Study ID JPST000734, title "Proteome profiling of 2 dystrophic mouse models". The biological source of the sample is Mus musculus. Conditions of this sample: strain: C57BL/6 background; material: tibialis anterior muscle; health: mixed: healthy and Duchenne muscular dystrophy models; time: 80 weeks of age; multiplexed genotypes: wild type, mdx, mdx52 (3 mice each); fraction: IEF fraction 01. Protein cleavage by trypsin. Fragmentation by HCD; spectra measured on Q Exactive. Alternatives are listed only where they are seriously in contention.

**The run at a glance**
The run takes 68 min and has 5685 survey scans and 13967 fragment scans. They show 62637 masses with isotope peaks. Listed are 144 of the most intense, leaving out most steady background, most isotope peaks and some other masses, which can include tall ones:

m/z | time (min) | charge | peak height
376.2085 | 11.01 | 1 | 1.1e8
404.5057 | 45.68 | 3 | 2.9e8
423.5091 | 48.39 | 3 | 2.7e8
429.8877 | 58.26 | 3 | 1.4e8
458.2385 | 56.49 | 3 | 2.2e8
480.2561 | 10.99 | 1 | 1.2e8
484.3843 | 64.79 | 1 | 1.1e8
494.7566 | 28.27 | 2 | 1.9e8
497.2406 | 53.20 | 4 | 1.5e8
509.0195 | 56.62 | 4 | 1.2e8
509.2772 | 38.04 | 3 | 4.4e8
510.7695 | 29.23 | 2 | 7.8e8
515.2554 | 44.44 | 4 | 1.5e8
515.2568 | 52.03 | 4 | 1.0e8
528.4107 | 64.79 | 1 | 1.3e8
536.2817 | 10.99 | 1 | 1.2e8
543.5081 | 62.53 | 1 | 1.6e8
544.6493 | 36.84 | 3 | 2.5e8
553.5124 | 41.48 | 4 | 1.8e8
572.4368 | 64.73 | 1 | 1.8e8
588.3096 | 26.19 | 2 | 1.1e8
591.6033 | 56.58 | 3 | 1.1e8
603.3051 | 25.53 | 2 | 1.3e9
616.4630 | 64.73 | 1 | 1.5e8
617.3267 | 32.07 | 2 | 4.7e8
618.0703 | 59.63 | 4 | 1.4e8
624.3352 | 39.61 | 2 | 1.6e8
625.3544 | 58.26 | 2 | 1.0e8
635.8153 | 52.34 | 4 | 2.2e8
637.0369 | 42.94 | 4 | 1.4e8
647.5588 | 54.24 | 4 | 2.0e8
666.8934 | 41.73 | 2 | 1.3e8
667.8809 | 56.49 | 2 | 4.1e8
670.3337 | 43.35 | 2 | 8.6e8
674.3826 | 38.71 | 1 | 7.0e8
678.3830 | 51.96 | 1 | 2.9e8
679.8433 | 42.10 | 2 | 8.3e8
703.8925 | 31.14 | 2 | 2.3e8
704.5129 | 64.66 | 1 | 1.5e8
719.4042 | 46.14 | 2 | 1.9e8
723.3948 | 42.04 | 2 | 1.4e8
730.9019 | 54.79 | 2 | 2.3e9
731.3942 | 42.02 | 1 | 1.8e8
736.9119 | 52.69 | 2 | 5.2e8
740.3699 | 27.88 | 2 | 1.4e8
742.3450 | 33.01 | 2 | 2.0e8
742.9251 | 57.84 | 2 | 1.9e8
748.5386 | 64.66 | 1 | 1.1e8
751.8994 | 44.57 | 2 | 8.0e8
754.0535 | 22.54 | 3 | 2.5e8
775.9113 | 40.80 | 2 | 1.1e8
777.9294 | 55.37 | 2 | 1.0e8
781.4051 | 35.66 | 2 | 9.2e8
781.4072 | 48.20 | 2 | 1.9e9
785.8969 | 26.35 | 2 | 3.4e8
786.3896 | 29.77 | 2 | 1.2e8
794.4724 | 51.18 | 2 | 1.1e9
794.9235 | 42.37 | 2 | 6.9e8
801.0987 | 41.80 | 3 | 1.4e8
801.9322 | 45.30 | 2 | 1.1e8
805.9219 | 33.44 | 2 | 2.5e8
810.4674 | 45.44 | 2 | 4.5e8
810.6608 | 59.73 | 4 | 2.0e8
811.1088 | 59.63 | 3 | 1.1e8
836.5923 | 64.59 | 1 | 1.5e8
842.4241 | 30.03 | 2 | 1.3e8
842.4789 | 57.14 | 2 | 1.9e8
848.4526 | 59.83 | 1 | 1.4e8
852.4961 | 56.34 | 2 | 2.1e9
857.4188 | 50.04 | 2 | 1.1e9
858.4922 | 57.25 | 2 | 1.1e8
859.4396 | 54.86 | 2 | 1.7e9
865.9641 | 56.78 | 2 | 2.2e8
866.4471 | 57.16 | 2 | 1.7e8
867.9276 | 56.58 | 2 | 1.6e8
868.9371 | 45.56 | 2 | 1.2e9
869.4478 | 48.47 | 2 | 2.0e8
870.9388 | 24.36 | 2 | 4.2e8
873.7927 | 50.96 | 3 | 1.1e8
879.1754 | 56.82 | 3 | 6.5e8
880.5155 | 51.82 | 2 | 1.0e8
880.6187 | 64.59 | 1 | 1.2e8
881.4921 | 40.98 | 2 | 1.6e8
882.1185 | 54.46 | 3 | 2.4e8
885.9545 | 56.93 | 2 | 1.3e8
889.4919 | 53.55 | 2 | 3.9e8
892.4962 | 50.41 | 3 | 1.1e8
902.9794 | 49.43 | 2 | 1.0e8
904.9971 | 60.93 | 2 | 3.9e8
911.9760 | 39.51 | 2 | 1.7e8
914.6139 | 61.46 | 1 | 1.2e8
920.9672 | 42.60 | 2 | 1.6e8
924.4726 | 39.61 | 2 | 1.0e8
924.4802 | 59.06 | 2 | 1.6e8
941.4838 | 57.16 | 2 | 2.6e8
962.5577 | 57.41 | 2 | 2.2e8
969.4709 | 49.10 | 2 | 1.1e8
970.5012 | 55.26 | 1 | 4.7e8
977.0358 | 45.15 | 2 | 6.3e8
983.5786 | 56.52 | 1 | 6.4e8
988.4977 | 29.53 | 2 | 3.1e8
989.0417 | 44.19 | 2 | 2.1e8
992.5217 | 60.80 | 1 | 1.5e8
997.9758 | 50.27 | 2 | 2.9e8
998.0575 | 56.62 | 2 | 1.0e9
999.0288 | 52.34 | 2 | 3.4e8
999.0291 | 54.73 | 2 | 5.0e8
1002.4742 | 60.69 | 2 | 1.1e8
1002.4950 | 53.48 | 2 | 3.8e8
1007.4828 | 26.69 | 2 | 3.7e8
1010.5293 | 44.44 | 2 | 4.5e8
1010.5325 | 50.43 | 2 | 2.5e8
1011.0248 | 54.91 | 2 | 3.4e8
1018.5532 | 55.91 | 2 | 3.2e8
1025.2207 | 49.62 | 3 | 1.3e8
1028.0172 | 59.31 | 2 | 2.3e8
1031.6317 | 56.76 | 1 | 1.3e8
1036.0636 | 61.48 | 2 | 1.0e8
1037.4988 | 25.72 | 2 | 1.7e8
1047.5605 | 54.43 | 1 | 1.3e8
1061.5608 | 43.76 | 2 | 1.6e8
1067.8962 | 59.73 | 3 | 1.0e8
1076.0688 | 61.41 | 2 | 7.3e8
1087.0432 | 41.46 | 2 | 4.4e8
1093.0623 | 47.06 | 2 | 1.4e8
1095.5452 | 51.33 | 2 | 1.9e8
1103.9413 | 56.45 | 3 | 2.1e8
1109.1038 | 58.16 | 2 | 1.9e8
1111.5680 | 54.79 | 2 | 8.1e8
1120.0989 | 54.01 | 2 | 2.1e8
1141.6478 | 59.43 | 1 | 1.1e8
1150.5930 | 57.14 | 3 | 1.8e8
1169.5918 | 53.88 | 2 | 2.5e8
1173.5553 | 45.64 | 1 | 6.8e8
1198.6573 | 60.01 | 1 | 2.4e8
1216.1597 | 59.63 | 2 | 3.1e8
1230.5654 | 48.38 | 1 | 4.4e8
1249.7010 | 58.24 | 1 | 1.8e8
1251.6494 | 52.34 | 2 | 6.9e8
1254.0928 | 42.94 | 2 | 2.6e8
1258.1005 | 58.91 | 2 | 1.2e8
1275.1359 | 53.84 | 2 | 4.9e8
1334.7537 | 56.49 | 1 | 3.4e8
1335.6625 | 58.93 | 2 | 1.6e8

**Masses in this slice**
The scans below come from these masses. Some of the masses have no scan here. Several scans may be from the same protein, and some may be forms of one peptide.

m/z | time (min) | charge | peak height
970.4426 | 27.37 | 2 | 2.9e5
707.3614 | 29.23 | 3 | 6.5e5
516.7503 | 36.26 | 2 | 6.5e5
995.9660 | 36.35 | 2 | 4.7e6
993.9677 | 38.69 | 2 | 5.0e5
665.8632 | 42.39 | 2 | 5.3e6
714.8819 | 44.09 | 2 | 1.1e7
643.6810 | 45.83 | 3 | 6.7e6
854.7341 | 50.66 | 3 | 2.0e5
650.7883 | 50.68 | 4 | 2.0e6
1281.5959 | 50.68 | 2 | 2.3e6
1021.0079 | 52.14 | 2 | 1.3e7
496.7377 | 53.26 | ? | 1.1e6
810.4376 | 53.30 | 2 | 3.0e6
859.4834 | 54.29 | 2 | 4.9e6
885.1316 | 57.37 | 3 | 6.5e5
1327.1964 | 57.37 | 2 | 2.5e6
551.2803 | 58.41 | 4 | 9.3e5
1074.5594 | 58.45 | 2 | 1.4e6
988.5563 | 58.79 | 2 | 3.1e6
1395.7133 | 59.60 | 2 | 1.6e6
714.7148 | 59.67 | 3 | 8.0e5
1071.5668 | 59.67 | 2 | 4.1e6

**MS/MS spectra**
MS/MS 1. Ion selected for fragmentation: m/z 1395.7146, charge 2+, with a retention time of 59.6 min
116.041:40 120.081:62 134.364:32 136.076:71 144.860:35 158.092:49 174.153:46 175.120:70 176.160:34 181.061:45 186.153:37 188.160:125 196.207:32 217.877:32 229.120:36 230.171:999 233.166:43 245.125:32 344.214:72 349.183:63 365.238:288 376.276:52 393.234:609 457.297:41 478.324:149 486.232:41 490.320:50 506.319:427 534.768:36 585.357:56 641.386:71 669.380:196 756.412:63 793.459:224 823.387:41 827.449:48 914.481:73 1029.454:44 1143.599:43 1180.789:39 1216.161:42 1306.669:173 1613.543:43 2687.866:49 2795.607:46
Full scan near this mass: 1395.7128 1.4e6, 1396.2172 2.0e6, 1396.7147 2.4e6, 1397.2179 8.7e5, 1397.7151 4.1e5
Fragment ions: 175.12 = y1, 349.18 = y3, 793.46 = y7, 1306.67 = y12, 393.23 = b1, 506.32 = b2, 669.38 = b3, 756.41 = b4, 827.45 = b5, 914.48 = b6, 158.09 = y1-NH3, 245.13 = y2-NH3, 365.24 = a1, 478.32 = a2, 641.39 = a3, 229.12 = int ID, 120.08 = F immonium, 136.08 = Y immonium, 230.17 = cleaved tag
Call: [TMT6plex]-YLYSASIDLNDGNVQDIFALSSR
Chance of being right: 90%
Competing matches: none close
Protein: Kelch-like protein 41 (Klhl41, A2AUC9)

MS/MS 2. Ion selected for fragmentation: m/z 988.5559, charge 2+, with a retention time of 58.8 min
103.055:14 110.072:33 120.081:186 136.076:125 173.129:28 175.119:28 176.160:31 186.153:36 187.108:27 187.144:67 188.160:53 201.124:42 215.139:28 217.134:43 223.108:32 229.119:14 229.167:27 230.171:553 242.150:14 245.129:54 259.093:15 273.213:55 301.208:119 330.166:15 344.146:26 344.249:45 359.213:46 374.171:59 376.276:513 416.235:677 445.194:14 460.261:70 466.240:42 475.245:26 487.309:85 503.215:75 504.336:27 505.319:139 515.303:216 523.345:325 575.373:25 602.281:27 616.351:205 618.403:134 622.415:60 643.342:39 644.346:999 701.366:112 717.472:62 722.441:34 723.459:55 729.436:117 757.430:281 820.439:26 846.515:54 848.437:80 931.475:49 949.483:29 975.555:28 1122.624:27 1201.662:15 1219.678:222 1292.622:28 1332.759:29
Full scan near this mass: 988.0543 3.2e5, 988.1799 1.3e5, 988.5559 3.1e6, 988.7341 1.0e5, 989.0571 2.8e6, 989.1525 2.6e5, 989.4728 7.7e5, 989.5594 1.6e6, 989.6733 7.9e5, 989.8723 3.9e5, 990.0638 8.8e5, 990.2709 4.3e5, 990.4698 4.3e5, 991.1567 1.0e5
Fragment ions: 376.28 = y1, 505.32 = y2, 618.40 = y3, 717.47 = y4, 846.52 = y5, 975.56 = y6, 1122.62 = y7, 1219.68 = y8, 1332.76 = y9, 301.21 = b1, 416.24 = b2, 515.30 = b3, 644.35 = b4, 757.43 = b5, 1201.66 = y8-H2O, 273.21 = a1, 487.31 = a3, 616.35 = a4, 729.44 = a5, 201.12 = int VE-CO, 217.13 = int PF-CO, 229.12 = int VE, 245.13 = int PF, 259.09 = int EE, 344.15 = int DVE, 374.17 = int PFE, 503.22 = int PFEE, 602.28 = int PFEEV, 120.08 = F immonium, 230.17 = cleaved tag
Call: [TMT6plex]-ADVEIPFEEVLEK[TMT6plex]
Chance of being right: 99%
Competing matches: none close
Protein: Wolframin (Wfs1, P56695)

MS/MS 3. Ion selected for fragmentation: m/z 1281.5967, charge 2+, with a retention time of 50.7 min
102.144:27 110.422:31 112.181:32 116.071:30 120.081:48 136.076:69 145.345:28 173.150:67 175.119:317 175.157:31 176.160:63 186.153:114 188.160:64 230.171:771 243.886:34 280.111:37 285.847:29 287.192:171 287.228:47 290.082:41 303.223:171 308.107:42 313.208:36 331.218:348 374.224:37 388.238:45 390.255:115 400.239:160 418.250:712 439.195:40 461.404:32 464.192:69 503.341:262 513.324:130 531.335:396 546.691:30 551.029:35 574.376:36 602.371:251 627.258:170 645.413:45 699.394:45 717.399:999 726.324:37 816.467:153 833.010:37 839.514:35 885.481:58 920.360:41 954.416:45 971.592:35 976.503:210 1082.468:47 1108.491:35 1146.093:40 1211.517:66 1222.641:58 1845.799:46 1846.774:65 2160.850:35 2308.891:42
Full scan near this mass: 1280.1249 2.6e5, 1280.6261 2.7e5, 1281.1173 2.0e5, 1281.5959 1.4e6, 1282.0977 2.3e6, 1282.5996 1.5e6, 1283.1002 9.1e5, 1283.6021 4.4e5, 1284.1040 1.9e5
Fragment ions: 175.12 = y1, 464.19 = y3, 627.26 = y4, 726.32 = y5, 954.42 = y7, 1082.47 = y8, 1211.52 = y9, 1845.80 = y14, 331.22 = b1, 418.25 = b2, 531.34 = b3, 602.37 = b4, 717.40 = b5, 816.47 = b6, 976.50 = b7, 1222.64 = b9, 400.24 = b2-H2O, 513.32 = b3-H2O, 699.39 = b5-H2O, 303.22 = a1, 390.26 = a2, 503.34 = a3, 574.38 = a4, 280.11 = int C[Carbamidomethyl]F-CO, 290.08 = int C[Carbamidomethyl]E, 308.11 = int C[Carbamidomethyl]F, 120.08 = F immonium, 136.08 = Y immonium, 230.17 = cleaved tag
Call: [TMT6plex]-TSLADVC[Carbamidomethyl]FVEEQNNVYC[Carbamidomethyl]ER
Chance of being right: 99%
Competing matches: none close
Protein: LIM domain-binding protein 3 (Ldb3, Q9JKS4)

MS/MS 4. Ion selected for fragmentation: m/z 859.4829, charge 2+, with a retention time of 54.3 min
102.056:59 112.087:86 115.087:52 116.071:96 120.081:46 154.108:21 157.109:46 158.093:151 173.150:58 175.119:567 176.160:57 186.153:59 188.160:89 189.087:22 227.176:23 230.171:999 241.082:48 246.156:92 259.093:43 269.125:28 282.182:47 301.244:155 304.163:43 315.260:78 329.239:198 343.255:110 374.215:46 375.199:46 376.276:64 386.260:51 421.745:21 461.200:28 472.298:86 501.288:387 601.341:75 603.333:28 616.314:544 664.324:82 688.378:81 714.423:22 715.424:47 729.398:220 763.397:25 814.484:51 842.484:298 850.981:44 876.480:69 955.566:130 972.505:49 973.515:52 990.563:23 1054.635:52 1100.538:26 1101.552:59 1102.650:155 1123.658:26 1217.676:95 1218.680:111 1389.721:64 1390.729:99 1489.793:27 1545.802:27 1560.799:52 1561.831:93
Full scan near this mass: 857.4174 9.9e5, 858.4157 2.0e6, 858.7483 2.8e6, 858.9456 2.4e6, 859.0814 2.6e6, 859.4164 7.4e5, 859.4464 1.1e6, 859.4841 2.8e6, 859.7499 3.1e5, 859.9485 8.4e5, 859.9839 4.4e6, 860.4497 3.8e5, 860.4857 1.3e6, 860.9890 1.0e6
Fragment ions: 175.12 = y1, 304.16 = y2, 664.32 = y6, 763.40 = y7, 876.48 = y8, 1102.65 = y10, 1217.68 = y11, 1389.72 = y13, 329.24 = b1, 386.26 = b2, 501.29 = b3, 616.31 = b4, 729.40 = b5, 842.48 = b6, 955.57 = b7, 1054.64 = b8, 157.11 = y1-H2O, 158.09 = y1-NH3, 461.20 = y4-NH3, 1123.66 = b9-H2O, 301.24 = a1, 814.48 = a6, 227.18 = int LI, 102.06 = E immonium, 112.09 = R-NH3 immonium, 230.17 = cleaved tag, 1218.68 = y11 isotope, 1390.73 = y13 isotope
Call: [TMT6plex]-VGDDLILVSVSSER
Chance of being right: 99%
Competing matches: none close
Protein: Ryanodine receptor 1 (Ryr1, E9PZQ0) (or a close relative)
Apparently also in the isolation window: [TMT6plex]-IEELEEEIEAER [z=2] - 375.20 = y3, 472.30 = b2, 601.34 = b3, 714.42 = b4, 972.51 = b6, 1101.55 = b7

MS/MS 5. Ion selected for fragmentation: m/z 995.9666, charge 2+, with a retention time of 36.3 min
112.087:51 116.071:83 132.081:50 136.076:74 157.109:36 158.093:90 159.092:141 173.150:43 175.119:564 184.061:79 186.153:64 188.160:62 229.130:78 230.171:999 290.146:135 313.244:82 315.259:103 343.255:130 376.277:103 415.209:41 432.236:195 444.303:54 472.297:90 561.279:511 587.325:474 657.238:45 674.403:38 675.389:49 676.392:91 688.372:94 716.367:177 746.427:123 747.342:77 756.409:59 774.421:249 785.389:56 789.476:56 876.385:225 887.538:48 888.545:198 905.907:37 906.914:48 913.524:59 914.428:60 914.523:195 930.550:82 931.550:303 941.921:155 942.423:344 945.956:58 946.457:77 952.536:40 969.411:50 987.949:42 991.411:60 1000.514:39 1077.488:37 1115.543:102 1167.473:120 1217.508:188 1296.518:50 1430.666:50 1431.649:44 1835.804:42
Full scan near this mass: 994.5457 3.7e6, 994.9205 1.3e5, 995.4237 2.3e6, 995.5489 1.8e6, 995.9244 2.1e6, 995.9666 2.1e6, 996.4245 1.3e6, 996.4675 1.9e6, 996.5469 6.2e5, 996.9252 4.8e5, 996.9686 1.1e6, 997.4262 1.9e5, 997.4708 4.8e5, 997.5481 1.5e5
Fragment ions: 175.12 = y1, 432.24 = y3, 561.28 = y4, 747.34 = y6, 876.39 = y7, 991.41 = y8, 1217.51 = y10, 774.42 = b4, 1000.51 = b6, 1115.54 = b7, 157.11 = y1-H2O, 158.09 = y1-NH3, 229.13 = y2-NH3, 415.21 = y3-NH3, 756.41 = b4-H2O, 746.43 = a4, 657.24 = int PEDEAD, 112.09 = R-NH3 immonium, 159.09 = W immonium, 230.17 = cleaved tag
Call: [TMT6plex]-TQSK[Succinyl]PEDEADEWAR
Chance of being right: 90%
Competing matches: none close
Protein: LIM domain-binding protein 3 (Ldb3, Q9JKS4)

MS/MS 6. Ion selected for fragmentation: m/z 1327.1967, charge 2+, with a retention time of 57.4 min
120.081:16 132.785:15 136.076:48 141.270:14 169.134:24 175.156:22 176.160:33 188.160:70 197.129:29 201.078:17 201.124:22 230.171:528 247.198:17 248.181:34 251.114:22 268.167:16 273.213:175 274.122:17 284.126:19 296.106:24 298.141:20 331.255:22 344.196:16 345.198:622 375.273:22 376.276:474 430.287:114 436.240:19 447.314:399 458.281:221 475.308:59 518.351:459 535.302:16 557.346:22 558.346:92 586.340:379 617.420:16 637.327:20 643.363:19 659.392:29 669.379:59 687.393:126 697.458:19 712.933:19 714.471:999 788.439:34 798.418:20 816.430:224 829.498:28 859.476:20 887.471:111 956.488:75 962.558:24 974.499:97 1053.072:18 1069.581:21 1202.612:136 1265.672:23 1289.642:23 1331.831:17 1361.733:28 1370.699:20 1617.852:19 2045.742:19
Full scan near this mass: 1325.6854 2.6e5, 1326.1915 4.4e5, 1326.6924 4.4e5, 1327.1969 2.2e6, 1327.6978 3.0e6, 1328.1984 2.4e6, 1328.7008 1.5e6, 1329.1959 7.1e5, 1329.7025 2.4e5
Fragment ions: 376.28 = y1, 447.31 = y2, 518.35 = y3, 617.42 = y4, 714.47 = y5, 829.50 = y6, 1265.67 = y9, 345.20 = b1, 458.28 = b2, 586.34 = b3, 687.39 = b4, 816.43 = b5, 887.47 = b6, 974.50 = b7, 1202.61 = b9, 1289.64 = b10, 669.38 = b4-H2O, 798.42 = b5-H2O, 956.49 = b7-H2O, 1069.58 = b8-H2O, 1370.70 = b11-H2O, 430.29 = a2, 558.35 = a3, 659.39 = a4, 788.44 = a5, 859.48 = a6, 169.13 = int PV-CO, 197.13 = int PV, 201.12 = int SL, 268.17 = int PVA, 274.12 = int LC[Carbamidomethyl], 136.08 = Y immonium, 230.17 = cleaved tag
Call: [TMT6plex]-DLQTEASLDSVLC[Carbamidomethyl]YDPVAAK[TMT6plex]
Chance of being right: 99%
Competing matches: none close
Protein: Kelch-like protein 41 (Klhl41, A2AUC9)

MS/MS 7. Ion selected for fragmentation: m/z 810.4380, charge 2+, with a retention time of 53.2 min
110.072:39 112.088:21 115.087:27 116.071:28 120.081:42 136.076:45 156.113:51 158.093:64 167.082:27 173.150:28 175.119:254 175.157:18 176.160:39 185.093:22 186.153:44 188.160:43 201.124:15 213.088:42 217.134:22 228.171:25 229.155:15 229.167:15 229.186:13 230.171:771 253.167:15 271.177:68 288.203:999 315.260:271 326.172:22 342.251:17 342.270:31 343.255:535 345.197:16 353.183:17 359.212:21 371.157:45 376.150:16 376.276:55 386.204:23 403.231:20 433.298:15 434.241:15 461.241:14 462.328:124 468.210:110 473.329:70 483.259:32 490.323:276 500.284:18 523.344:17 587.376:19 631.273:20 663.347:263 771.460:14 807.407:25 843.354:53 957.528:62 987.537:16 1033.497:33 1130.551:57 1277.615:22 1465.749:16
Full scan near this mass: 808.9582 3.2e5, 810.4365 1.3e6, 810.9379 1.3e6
Fragment ions: 175.12 = y1, 288.20 = y2, 403.23 = y3, 500.28 = y4, 663.35 = y5, 1033.50 = y9, 1130.55 = y10, 1277.62 = y11, 343.26 = b1, 490.32 = b2, 587.38 = b3, 771.46 = b5, 957.53 = b7, 158.09 = y1-NH3, 271.18 = y2-NH3, 386.20 = y3-NH3, 483.26 = y4-NH3, 315.26 = a1, 462.33 = a2, 167.08 = int PS-H2O, 185.09 = int PS, 213.09 = int PD, 326.17 = int PDL, 353.18 = int PPSA, 371.16 = int PSAD, 376.15 = int DYP, 468.21 = int PPSAD, 631.27 = int PPSADY, 112.09 = R-NH3 immonium, 120.08 = F immonium, 136.08 = Y immonium, 230.17 = cleaved tag
Call: [TMT6plex]-LFPPSADYPDLR
Chance of being right: 99%
Competing matches: none close
Protein: Creatine kinase S-type, mitochondrial (Ckmt2, Q6P8J7)

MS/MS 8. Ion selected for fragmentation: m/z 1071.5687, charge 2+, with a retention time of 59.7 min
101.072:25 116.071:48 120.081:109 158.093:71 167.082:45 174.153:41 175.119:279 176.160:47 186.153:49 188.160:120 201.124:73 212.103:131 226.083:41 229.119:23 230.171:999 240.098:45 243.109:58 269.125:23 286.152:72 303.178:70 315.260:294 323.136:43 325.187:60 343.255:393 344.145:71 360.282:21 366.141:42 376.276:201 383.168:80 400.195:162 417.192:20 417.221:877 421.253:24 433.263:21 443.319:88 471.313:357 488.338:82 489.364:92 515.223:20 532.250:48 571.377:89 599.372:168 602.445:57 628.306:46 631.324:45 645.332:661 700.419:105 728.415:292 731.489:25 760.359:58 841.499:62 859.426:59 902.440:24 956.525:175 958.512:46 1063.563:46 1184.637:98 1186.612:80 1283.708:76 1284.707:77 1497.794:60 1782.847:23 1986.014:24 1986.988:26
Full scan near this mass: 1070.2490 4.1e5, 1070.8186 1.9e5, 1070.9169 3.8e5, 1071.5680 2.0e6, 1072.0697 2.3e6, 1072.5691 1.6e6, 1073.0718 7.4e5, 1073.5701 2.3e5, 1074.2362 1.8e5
Fragment ions: 175.12 = y1, 303.18 = y2, 417.22 = y3, 532.25 = y4, 645.33 = y5, 760.36 = y6, 859.43 = y7, 1186.61 = y10, 343.26 = b1, 471.31 = b2, 599.37 = b3, 728.42 = b4, 841.50 = b5, 956.53 = b6, 1184.64 = b8, 1283.71 = b9, 1497.79 = b11, 158.09 = y1-NH3, 286.15 = y2-NH3, 400.20 = y3-NH3, 515.22 = y4-NH3, 628.31 = y5-NH3, 1782.85 = y15-NH3, 315.26 = a1, 443.32 = a2, 571.38 = a3, 700.42 = a4, 201.12 = int LD-CO, 229.12 = int LD, 243.11 = int NQ, 344.15 = int LDD, 101.07 = Q immonium, 230.17 = cleaved tag, 1284.71 = b9 isotope
Call: [TMT6plex]-LQQELDDLVVDLDNQR
Chance of being right: 99%
Competing matches: none close
Protein: Myosin-11 (Myh11, O08638)

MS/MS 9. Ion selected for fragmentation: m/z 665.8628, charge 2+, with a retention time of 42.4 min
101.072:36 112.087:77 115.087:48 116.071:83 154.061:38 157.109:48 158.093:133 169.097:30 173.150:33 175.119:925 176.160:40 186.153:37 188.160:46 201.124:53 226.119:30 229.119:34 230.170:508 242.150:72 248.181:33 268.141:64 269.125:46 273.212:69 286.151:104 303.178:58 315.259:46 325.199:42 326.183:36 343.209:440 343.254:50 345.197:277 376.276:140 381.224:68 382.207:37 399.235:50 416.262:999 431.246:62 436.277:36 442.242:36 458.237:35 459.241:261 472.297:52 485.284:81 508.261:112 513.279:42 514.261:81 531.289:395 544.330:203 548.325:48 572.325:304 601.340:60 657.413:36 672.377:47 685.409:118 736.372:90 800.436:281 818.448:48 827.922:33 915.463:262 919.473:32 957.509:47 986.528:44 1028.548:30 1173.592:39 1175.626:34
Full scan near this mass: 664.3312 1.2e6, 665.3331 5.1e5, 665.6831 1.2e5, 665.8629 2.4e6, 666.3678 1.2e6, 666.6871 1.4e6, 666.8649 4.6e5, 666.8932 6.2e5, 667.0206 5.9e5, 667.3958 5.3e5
Fragment ions: 175.12 = y1, 303.18 = y2, 416.26 = y3, 531.29 = y4, 986.53 = y8, 345.20 = b1, 459.24 = b2, 572.33 = b3, 685.41 = b4, 800.44 = b5, 915.46 = b6, 1028.55 = b7, 157.11 = y1-H2O, 158.09 = y1-NH3, 286.15 = y2-NH3, 399.24 = y3-NH3, 513.28 = y4-H2O, 514.26 = y4-NH3, 431.25 = a2, 544.33 = a3, 657.41 = a4, 201.12 = int ID-CO, 229.12 = int ID, 242.15 = int LQ, 101.07 = Q immonium, 112.09 = R-NH3 immonium, 230.17 = cleaved tag
Call: [TMT6plex]-DNLIDDLQR
Chance of being right: 99%
Competing matches: none close
Protein: Desmin (Des, P31001)

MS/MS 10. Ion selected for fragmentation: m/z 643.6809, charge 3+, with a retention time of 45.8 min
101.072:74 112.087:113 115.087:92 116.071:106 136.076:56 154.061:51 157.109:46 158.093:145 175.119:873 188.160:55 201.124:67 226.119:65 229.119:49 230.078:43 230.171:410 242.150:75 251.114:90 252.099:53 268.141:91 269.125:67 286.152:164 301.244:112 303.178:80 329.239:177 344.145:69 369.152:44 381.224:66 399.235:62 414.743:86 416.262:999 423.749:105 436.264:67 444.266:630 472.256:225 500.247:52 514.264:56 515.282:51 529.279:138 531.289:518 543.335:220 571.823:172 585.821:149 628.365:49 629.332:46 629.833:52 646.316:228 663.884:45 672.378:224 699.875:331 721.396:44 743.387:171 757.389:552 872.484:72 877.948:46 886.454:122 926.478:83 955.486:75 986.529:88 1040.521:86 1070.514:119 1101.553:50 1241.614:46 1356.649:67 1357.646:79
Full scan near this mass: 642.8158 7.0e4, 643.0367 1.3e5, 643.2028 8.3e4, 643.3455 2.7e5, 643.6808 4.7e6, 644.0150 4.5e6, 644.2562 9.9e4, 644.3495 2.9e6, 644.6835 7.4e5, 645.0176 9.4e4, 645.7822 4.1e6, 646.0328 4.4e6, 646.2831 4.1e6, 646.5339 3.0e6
Relative to scan 9, the neutral mass is about 598.31 Da heavier. Recurring here: that scan's y1, y2, y3, y4 and y8.
Fragment ions: 175.12 = y1, 303.18 = y2, 416.26 = y3, 531.29 = y4, 646.32 = y5, 872.48 = y7, 986.53 = y8, 1101.55 = y9, 629.33 = y10 2+, 743.39 = y12 2+, 329.24 = b1, 444.27 = b2, 543.34 = b3, 672.38 = b4, 414.74 = b5 2+, 472.26 = b6 2+, 529.28 = b7 2+, 585.82 = b8 2+, 699.88 = b10 2+, 757.39 = b11 2+, 157.11 = y1-H2O, 158.09 = y1-NH3, 286.15 = y2-NH3, 399.24 = y3-NH3, 514.26 = y4-NH3, 926.48 = b6-NH3, 1040.52 = b7-NH3, 301.24 = a1, 201.12 = int VE-CO, 229.12 = int VE, 230.08 = int DN, 242.15 = int LQ, 344.15 = int DVE, 500.25 = int DVER, 101.07 = Q immonium, 112.09 = R-NH3 immonium, 230.17 = cleaved tag, 629.83 = y10 2+ isotope
Call: [TMT6plex]-VDVERDNLIDDLQR
Chance of being right: 99%
Competing matches: none close
Protein: Desmin (Des, P31001)

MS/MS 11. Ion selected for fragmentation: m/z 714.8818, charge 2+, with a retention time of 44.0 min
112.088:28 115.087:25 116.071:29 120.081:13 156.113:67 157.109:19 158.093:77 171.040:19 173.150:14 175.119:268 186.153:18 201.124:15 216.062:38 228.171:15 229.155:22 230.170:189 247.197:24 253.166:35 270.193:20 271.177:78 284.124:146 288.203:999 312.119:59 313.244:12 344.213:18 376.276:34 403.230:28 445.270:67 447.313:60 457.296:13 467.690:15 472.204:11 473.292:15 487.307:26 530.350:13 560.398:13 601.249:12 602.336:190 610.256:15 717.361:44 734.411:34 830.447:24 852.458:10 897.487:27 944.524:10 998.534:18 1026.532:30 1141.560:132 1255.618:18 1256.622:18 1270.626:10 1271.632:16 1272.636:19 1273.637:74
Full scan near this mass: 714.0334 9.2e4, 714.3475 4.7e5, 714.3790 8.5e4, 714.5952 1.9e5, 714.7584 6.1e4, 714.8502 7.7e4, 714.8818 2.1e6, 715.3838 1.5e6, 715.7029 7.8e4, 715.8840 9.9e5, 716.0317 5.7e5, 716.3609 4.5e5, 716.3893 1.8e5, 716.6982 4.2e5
Fragment ions: 175.12 = y1, 288.20 = y2, 487.31 = y4, 1141.56 = b8, 157.11 = y1-H2O, 158.09 = y1-NH3, 270.19 = y2-H2O, 271.18 = y2-NH3, 112.09 = R-NH3 immonium, 230.17 = cleaved tag
Call: [TMT6plex]-GM[Oxidation]VYM[Oxidation]VQALR
Chance of being right: 50%
Competing matches: none close
Protein: Glucose-fructose oxidoreductase domain-containing protein 2 (Gfod2, Q9CYH5), if the peptide is right

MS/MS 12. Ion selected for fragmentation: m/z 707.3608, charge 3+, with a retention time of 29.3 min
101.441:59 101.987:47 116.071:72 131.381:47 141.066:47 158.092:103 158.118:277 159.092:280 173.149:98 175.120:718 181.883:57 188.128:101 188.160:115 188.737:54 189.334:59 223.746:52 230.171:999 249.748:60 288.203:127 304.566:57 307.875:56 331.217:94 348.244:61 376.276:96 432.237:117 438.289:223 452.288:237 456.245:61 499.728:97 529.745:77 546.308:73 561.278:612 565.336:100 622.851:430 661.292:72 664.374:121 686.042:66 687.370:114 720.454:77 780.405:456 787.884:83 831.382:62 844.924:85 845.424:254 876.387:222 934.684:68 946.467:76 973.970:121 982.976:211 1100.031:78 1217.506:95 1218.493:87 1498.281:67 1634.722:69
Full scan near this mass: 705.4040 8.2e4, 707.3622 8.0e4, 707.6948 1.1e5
Compared with scan 5, this peptide measures about 129.14 Da heavier. Shared peaks include that scan's y1, y3, y4, y7 and y10.
Fragment ions: 175.12 = y1, 432.24 = y3, 561.28 = y4, 876.39 = y7, 1217.51 = y10, 787.88 = y11 2+, 331.22 = b1, 546.31 = b3, 452.29 = b4 2+, 565.34 = b6 2+, 622.85 = b7 2+, 687.37 = b8 2+, 780.41 = b10 2+, 844.92 = b11 2+, 158.09 = y1-NH3, 159.09 = W immonium, 230.17 = cleaved tag
Call: [TMT6plex]-TQSK[TMT6plex]PEDEADEWAR
Chance of being right: 99%
Competing matches: none close
Protein: LIM domain-binding protein 3 (Ldb3, Q9JKS4)

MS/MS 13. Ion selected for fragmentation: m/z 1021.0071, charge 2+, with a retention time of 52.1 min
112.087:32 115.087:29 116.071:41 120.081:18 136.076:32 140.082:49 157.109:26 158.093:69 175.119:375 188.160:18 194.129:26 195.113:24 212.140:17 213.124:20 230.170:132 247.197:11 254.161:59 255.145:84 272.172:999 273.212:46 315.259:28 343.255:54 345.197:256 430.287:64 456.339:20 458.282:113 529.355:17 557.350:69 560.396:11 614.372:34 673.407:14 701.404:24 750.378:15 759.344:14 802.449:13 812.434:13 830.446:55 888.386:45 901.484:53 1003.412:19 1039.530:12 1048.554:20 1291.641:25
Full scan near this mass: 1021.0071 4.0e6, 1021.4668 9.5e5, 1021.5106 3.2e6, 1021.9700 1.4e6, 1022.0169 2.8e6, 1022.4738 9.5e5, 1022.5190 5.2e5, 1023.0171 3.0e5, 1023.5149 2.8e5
Fragment ions: 175.12 = y1, 272.17 = y2, 750.38 = y6, 345.20 = b1, 458.28 = b2, 557.35 = b3, 614.37 = b4, 701.40 = b5, 830.45 = b6, 901.48 = b7, 1048.55 = b8, 1291.64 = b10, 157.11 = y1-H2O, 158.09 = y1-NH3, 254.16 = y2-H2O, 255.15 = y2-NH3, 812.43 = b6-H2O, 430.29 = a2, 529.36 = a3, 673.41 = a5, 802.45 = a6, 112.09 = R-NH3 immonium, 120.08 = F immonium, 136.08 = Y immonium, 230.17 = cleaved tag
Call: [TMT6plex]-DIVGSEAFQDYVTDPR
Chance of being right: 99%
Competing matches: none close
Protein: Ryanodine receptor 1 (Ryr1, E9PZQ0)

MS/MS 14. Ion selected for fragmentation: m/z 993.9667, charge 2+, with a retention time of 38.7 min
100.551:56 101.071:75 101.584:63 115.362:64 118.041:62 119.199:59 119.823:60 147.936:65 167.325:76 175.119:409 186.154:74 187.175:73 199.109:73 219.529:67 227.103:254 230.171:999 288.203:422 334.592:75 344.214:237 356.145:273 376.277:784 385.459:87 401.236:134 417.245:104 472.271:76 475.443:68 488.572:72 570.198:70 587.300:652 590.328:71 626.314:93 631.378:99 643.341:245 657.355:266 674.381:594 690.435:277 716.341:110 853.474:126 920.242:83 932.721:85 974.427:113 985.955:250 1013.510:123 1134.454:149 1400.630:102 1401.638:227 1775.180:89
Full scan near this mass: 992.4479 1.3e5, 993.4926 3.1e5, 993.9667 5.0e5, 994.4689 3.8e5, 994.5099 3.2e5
Fragment ions: 175.12 = y1, 288.20 = y2, 417.25 = y3, 643.34 = y5, 853.47 = y7, 1013.51 = y8, 1400.63 = y11, 344.21 = b1, 401.24 = b2, 472.27 = b3, 587.30 = b4, 716.34 = b5, 974.43 = b7, 1134.45 = b8, 626.31 = y5-NH3, 356.15 = int PEE, 230.17 = cleaved tag
Call: [TMT6plex]-NGADEEEC[Carbamidomethyl]PLPEEIR
Chance of being right: 99%
Competing matches: none close
Protein: Ryanodine receptor 1 (Ryr1, E9PZQ0)

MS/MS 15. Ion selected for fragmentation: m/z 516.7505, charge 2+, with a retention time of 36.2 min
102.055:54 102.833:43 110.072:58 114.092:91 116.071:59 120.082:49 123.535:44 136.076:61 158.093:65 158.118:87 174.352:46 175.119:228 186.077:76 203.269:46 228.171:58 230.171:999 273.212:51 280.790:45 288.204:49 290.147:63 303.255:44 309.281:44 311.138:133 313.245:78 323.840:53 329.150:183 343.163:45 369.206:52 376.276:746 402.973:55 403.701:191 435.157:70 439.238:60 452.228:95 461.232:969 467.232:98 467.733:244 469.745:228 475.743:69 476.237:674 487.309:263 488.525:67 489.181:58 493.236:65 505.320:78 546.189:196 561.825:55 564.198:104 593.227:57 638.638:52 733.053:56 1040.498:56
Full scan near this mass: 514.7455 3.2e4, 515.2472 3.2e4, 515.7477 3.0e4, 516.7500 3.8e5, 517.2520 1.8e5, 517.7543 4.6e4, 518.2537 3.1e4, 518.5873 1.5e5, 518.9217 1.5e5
Fragment ions: none made
Call: no confident match

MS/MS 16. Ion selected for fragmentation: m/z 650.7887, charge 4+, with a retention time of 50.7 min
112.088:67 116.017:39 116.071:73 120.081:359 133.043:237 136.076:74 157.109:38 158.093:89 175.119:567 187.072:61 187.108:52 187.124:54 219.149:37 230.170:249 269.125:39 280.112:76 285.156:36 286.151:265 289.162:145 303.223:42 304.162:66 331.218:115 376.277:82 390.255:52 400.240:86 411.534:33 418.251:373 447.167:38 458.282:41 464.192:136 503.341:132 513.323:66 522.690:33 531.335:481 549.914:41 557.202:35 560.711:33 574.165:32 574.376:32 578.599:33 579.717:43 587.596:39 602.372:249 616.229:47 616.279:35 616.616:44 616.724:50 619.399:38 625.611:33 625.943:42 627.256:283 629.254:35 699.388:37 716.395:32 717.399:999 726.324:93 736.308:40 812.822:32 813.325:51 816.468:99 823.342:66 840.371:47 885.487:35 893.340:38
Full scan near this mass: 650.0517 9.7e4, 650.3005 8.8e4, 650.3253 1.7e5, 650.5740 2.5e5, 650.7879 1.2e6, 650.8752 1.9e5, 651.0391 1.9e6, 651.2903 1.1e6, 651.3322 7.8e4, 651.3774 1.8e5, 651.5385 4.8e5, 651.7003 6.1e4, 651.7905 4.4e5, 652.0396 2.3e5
Relative to scan 3, this peptide measures about 37.95 Da heavier. Shared peaks include scan 3's b3, b4, b5, b6, y1, y3, y4 and y5.
Fragment ions: 175.12 = y1, 304.16 = y2, 464.19 = y3, 627.26 = y4, 726.32 = y5, 840.37 = y6, 812.82 = y12 2+, 331.22 = b1, 418.25 = b2, 531.34 = b3, 602.37 = b4, 717.40 = b5, 816.47 = b6, 157.11 = y1-H2O, 158.09 = y1-NH3, 286.15 = y2-H2O, 447.17 = y3-NH3, 823.34 = y6-NH3, 400.24 = b2-H2O, 513.32 = b3-H2O, 699.39 = b5-H2O, 303.22 = a1, 390.26 = a2, 503.34 = a3, 574.38 = a4, 187.07 = int AD, 574.17 = int C[Carbamidomethyl]FVE[Cation:Ca], 112.09 = R-NH3 immonium, 120.08 = F immonium, 133.04 = C(cam) immonium, 136.08 = Y immonium, 230.17 = cleaved tag, 813.33 = y12 2+ isotope
Call: [TMT6plex]-TSLADVC[Carbamidomethyl]FVEEQNNVYC[Carbamidomethyl]ER plus a calcium ion in place of two protons (+37.947 Da), site not determined
Chance of being right: 90%
Competing matches: none close
Protein: LIM domain-binding protein 3 (Ldb3, Q9JKS4)

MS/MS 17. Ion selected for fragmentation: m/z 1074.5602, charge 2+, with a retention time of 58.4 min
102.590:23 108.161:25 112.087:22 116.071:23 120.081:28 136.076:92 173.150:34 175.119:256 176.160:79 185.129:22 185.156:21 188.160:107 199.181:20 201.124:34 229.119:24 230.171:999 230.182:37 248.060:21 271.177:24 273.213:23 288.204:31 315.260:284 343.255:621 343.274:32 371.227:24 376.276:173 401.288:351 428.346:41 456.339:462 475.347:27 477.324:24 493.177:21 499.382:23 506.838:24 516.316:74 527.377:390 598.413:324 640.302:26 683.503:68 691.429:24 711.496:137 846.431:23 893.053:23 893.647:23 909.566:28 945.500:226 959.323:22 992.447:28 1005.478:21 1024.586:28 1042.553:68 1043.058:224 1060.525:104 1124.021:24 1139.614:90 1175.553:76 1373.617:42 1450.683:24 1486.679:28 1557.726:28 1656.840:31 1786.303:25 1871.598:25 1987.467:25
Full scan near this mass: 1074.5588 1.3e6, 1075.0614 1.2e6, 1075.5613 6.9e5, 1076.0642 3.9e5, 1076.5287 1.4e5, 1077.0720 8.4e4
Fragment ions: 175.12 = y1, 288.20 = y2, 401.29 = y3, 516.32 = y4, 846.43 = y8, 945.50 = y9, 1060.53 = y10, 1175.55 = y11, 343.26 = b1, 456.34 = b2, 527.38 = b3, 598.41 = b4, 711.50 = b5, 271.18 = y2-NH3, 1373.62 = y13-CH4SO, 909.57 = b7-CH4SO, 1024.59 = b8-CH4SO, 1139.61 = b9-CH4SO, 315.26 = a1, 428.35 = a2, 499.38 = a3, 683.50 = a5, 1042.55 = precursor-CH4SO 2+, 185.13 = int LA, 201.12 = int DL-CO, 229.12 = int DL, 112.09 = R-NH3 immonium, 230.17 = cleaved tag
Call: [TMT6plex]-LLAALM[Oxidation]DDDVGSGEDLLR
Chance of being right: 99%
Competing matches: none close
Protein: Talin-2 (Tln2, Q71LX4)

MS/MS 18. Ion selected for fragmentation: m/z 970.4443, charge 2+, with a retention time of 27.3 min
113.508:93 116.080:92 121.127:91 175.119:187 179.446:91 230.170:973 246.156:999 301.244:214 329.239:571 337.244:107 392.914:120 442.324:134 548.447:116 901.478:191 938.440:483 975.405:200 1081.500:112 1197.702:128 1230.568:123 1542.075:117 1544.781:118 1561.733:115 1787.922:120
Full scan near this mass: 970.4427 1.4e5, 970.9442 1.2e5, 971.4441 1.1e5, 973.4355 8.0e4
Fragment ions: 175.12 = y1, 246.16 = y2, 329.24 = b1, 442.32 = b2, 901.48 = b6, 975.41 = y9-CH4SO, 301.24 = a1, 938.44 = precursor-CH4SO 2+, 230.17 = cleaved tag
Call: [TMT6plex]-VIENTDGSEEEM[Oxidation]DAR
Chance of being right: 90%
Competing matches: none close
Protein: Myosin-11 (Myh11, O08638)

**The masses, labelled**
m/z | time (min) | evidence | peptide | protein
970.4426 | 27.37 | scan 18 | [TMT6plex]-VIENTDGSEEEM[Oxidation]DAR | Myh11
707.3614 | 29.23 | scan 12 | [TMT6plex]-TQSK[TMT6plex]PEDEADEWAR | Ldb3
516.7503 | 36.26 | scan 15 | unlabelled | -
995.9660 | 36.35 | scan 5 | [TMT6plex]-TQSK[Succinyl]PEDEADEWAR | Ldb3
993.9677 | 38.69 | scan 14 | [TMT6plex]-NGADEEEC[Carbamidomethyl]PLPEEIR | Ryr1
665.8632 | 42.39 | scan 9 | [TMT6plex]-DNLIDDLQR | Des
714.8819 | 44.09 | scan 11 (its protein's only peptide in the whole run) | [TMT6plex]-GM[Oxidation]VYM[Oxidation]VQALR (uncertain) | Gfod2, if the peptide is right (rests on one peptide)
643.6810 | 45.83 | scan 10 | [TMT6plex]-VDVERDNLIDDLQR | Des
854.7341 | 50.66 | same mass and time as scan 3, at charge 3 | [TMT6plex]-TSLADVC[Carbamidomethyl]FVEEQNNVYC[Carbamidomethyl]ER | Ldb3
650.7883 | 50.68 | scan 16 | [TMT6plex]-TSLADVC[Carbamidomethyl]FVEEQNNVYC[Carbamidomethyl]ER and a calcium ion in place of two protons (+37.947 Da), position not fixed by the fragments | Ldb3
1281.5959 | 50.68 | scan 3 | [TMT6plex]-TSLADVC[Carbamidomethyl]FVEEQNNVYC[Carbamidomethyl]ER | Ldb3
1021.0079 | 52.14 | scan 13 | [TMT6plex]-DIVGSEAFQDYVTDPR | Ryr1
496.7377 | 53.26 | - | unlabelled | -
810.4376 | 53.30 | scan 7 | [TMT6plex]-LFPPSADYPDLR | Ckmt2
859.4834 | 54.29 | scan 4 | [TMT6plex]-VGDDLILVSVSSER | Ryr1 (or a close relative)
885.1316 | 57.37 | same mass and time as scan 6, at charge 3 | [TMT6plex]-DLQTEASLDSVLC[Carbamidomethyl]YDPVAAK[TMT6plex] | Klhl41
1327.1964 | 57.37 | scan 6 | [TMT6plex]-DLQTEASLDSVLC[Carbamidomethyl]YDPVAAK[TMT6plex] | Klhl41
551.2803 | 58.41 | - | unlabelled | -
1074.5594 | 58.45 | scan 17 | [TMT6plex]-LLAALM[Oxidation]DDDVGSGEDLLR | Tln2
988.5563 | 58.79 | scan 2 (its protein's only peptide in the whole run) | [TMT6plex]-ADVEIPFEEVLEK[TMT6plex] | Wfs1 (rests on one peptide)
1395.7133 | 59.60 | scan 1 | [TMT6plex]-YLYSASIDLNDGNVQDIFALSSR | Klhl41
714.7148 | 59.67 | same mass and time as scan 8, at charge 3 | [TMT6plex]-LQQELDDLVVDLDNQR | Myh11
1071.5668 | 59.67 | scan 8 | [TMT6plex]-LQQELDDLVVDLDNQR | Myh11

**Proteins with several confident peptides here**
- Scans 1 and 6: 2 peptides of Kelch-like protein 41 (Klhl41, A2AUC9). These scans cover residues 90-112 and 407-426 of its 606 residues.
- Scans 3, 5, 12 and 16: 2 peptides of LIM domain-binding protein 3 (Ldb3, Q9JKS4). These scans cover residues 249-262 and 578-596 of its 723 residues.
- Scans 4, 13 and 14: 3 peptides of Ryanodine receptor 1 (Ryr1, E9PZQ0). These scans cover residues 166-179, 2015-2029 and 4073-4088 of its 5035 residues. 1 of the peptides could also come from a close relative.
- Scans 8 and 18: 2 peptides of Myosin-11 (Myh11, O08638). These scans cover residues 1425-1440 and 1947-1961 of its 1972 residues.
- Scans 9 and 10: 2 peptides of Desmin (Des, P31001). These scans cover residues 175-188 of its 469 residues.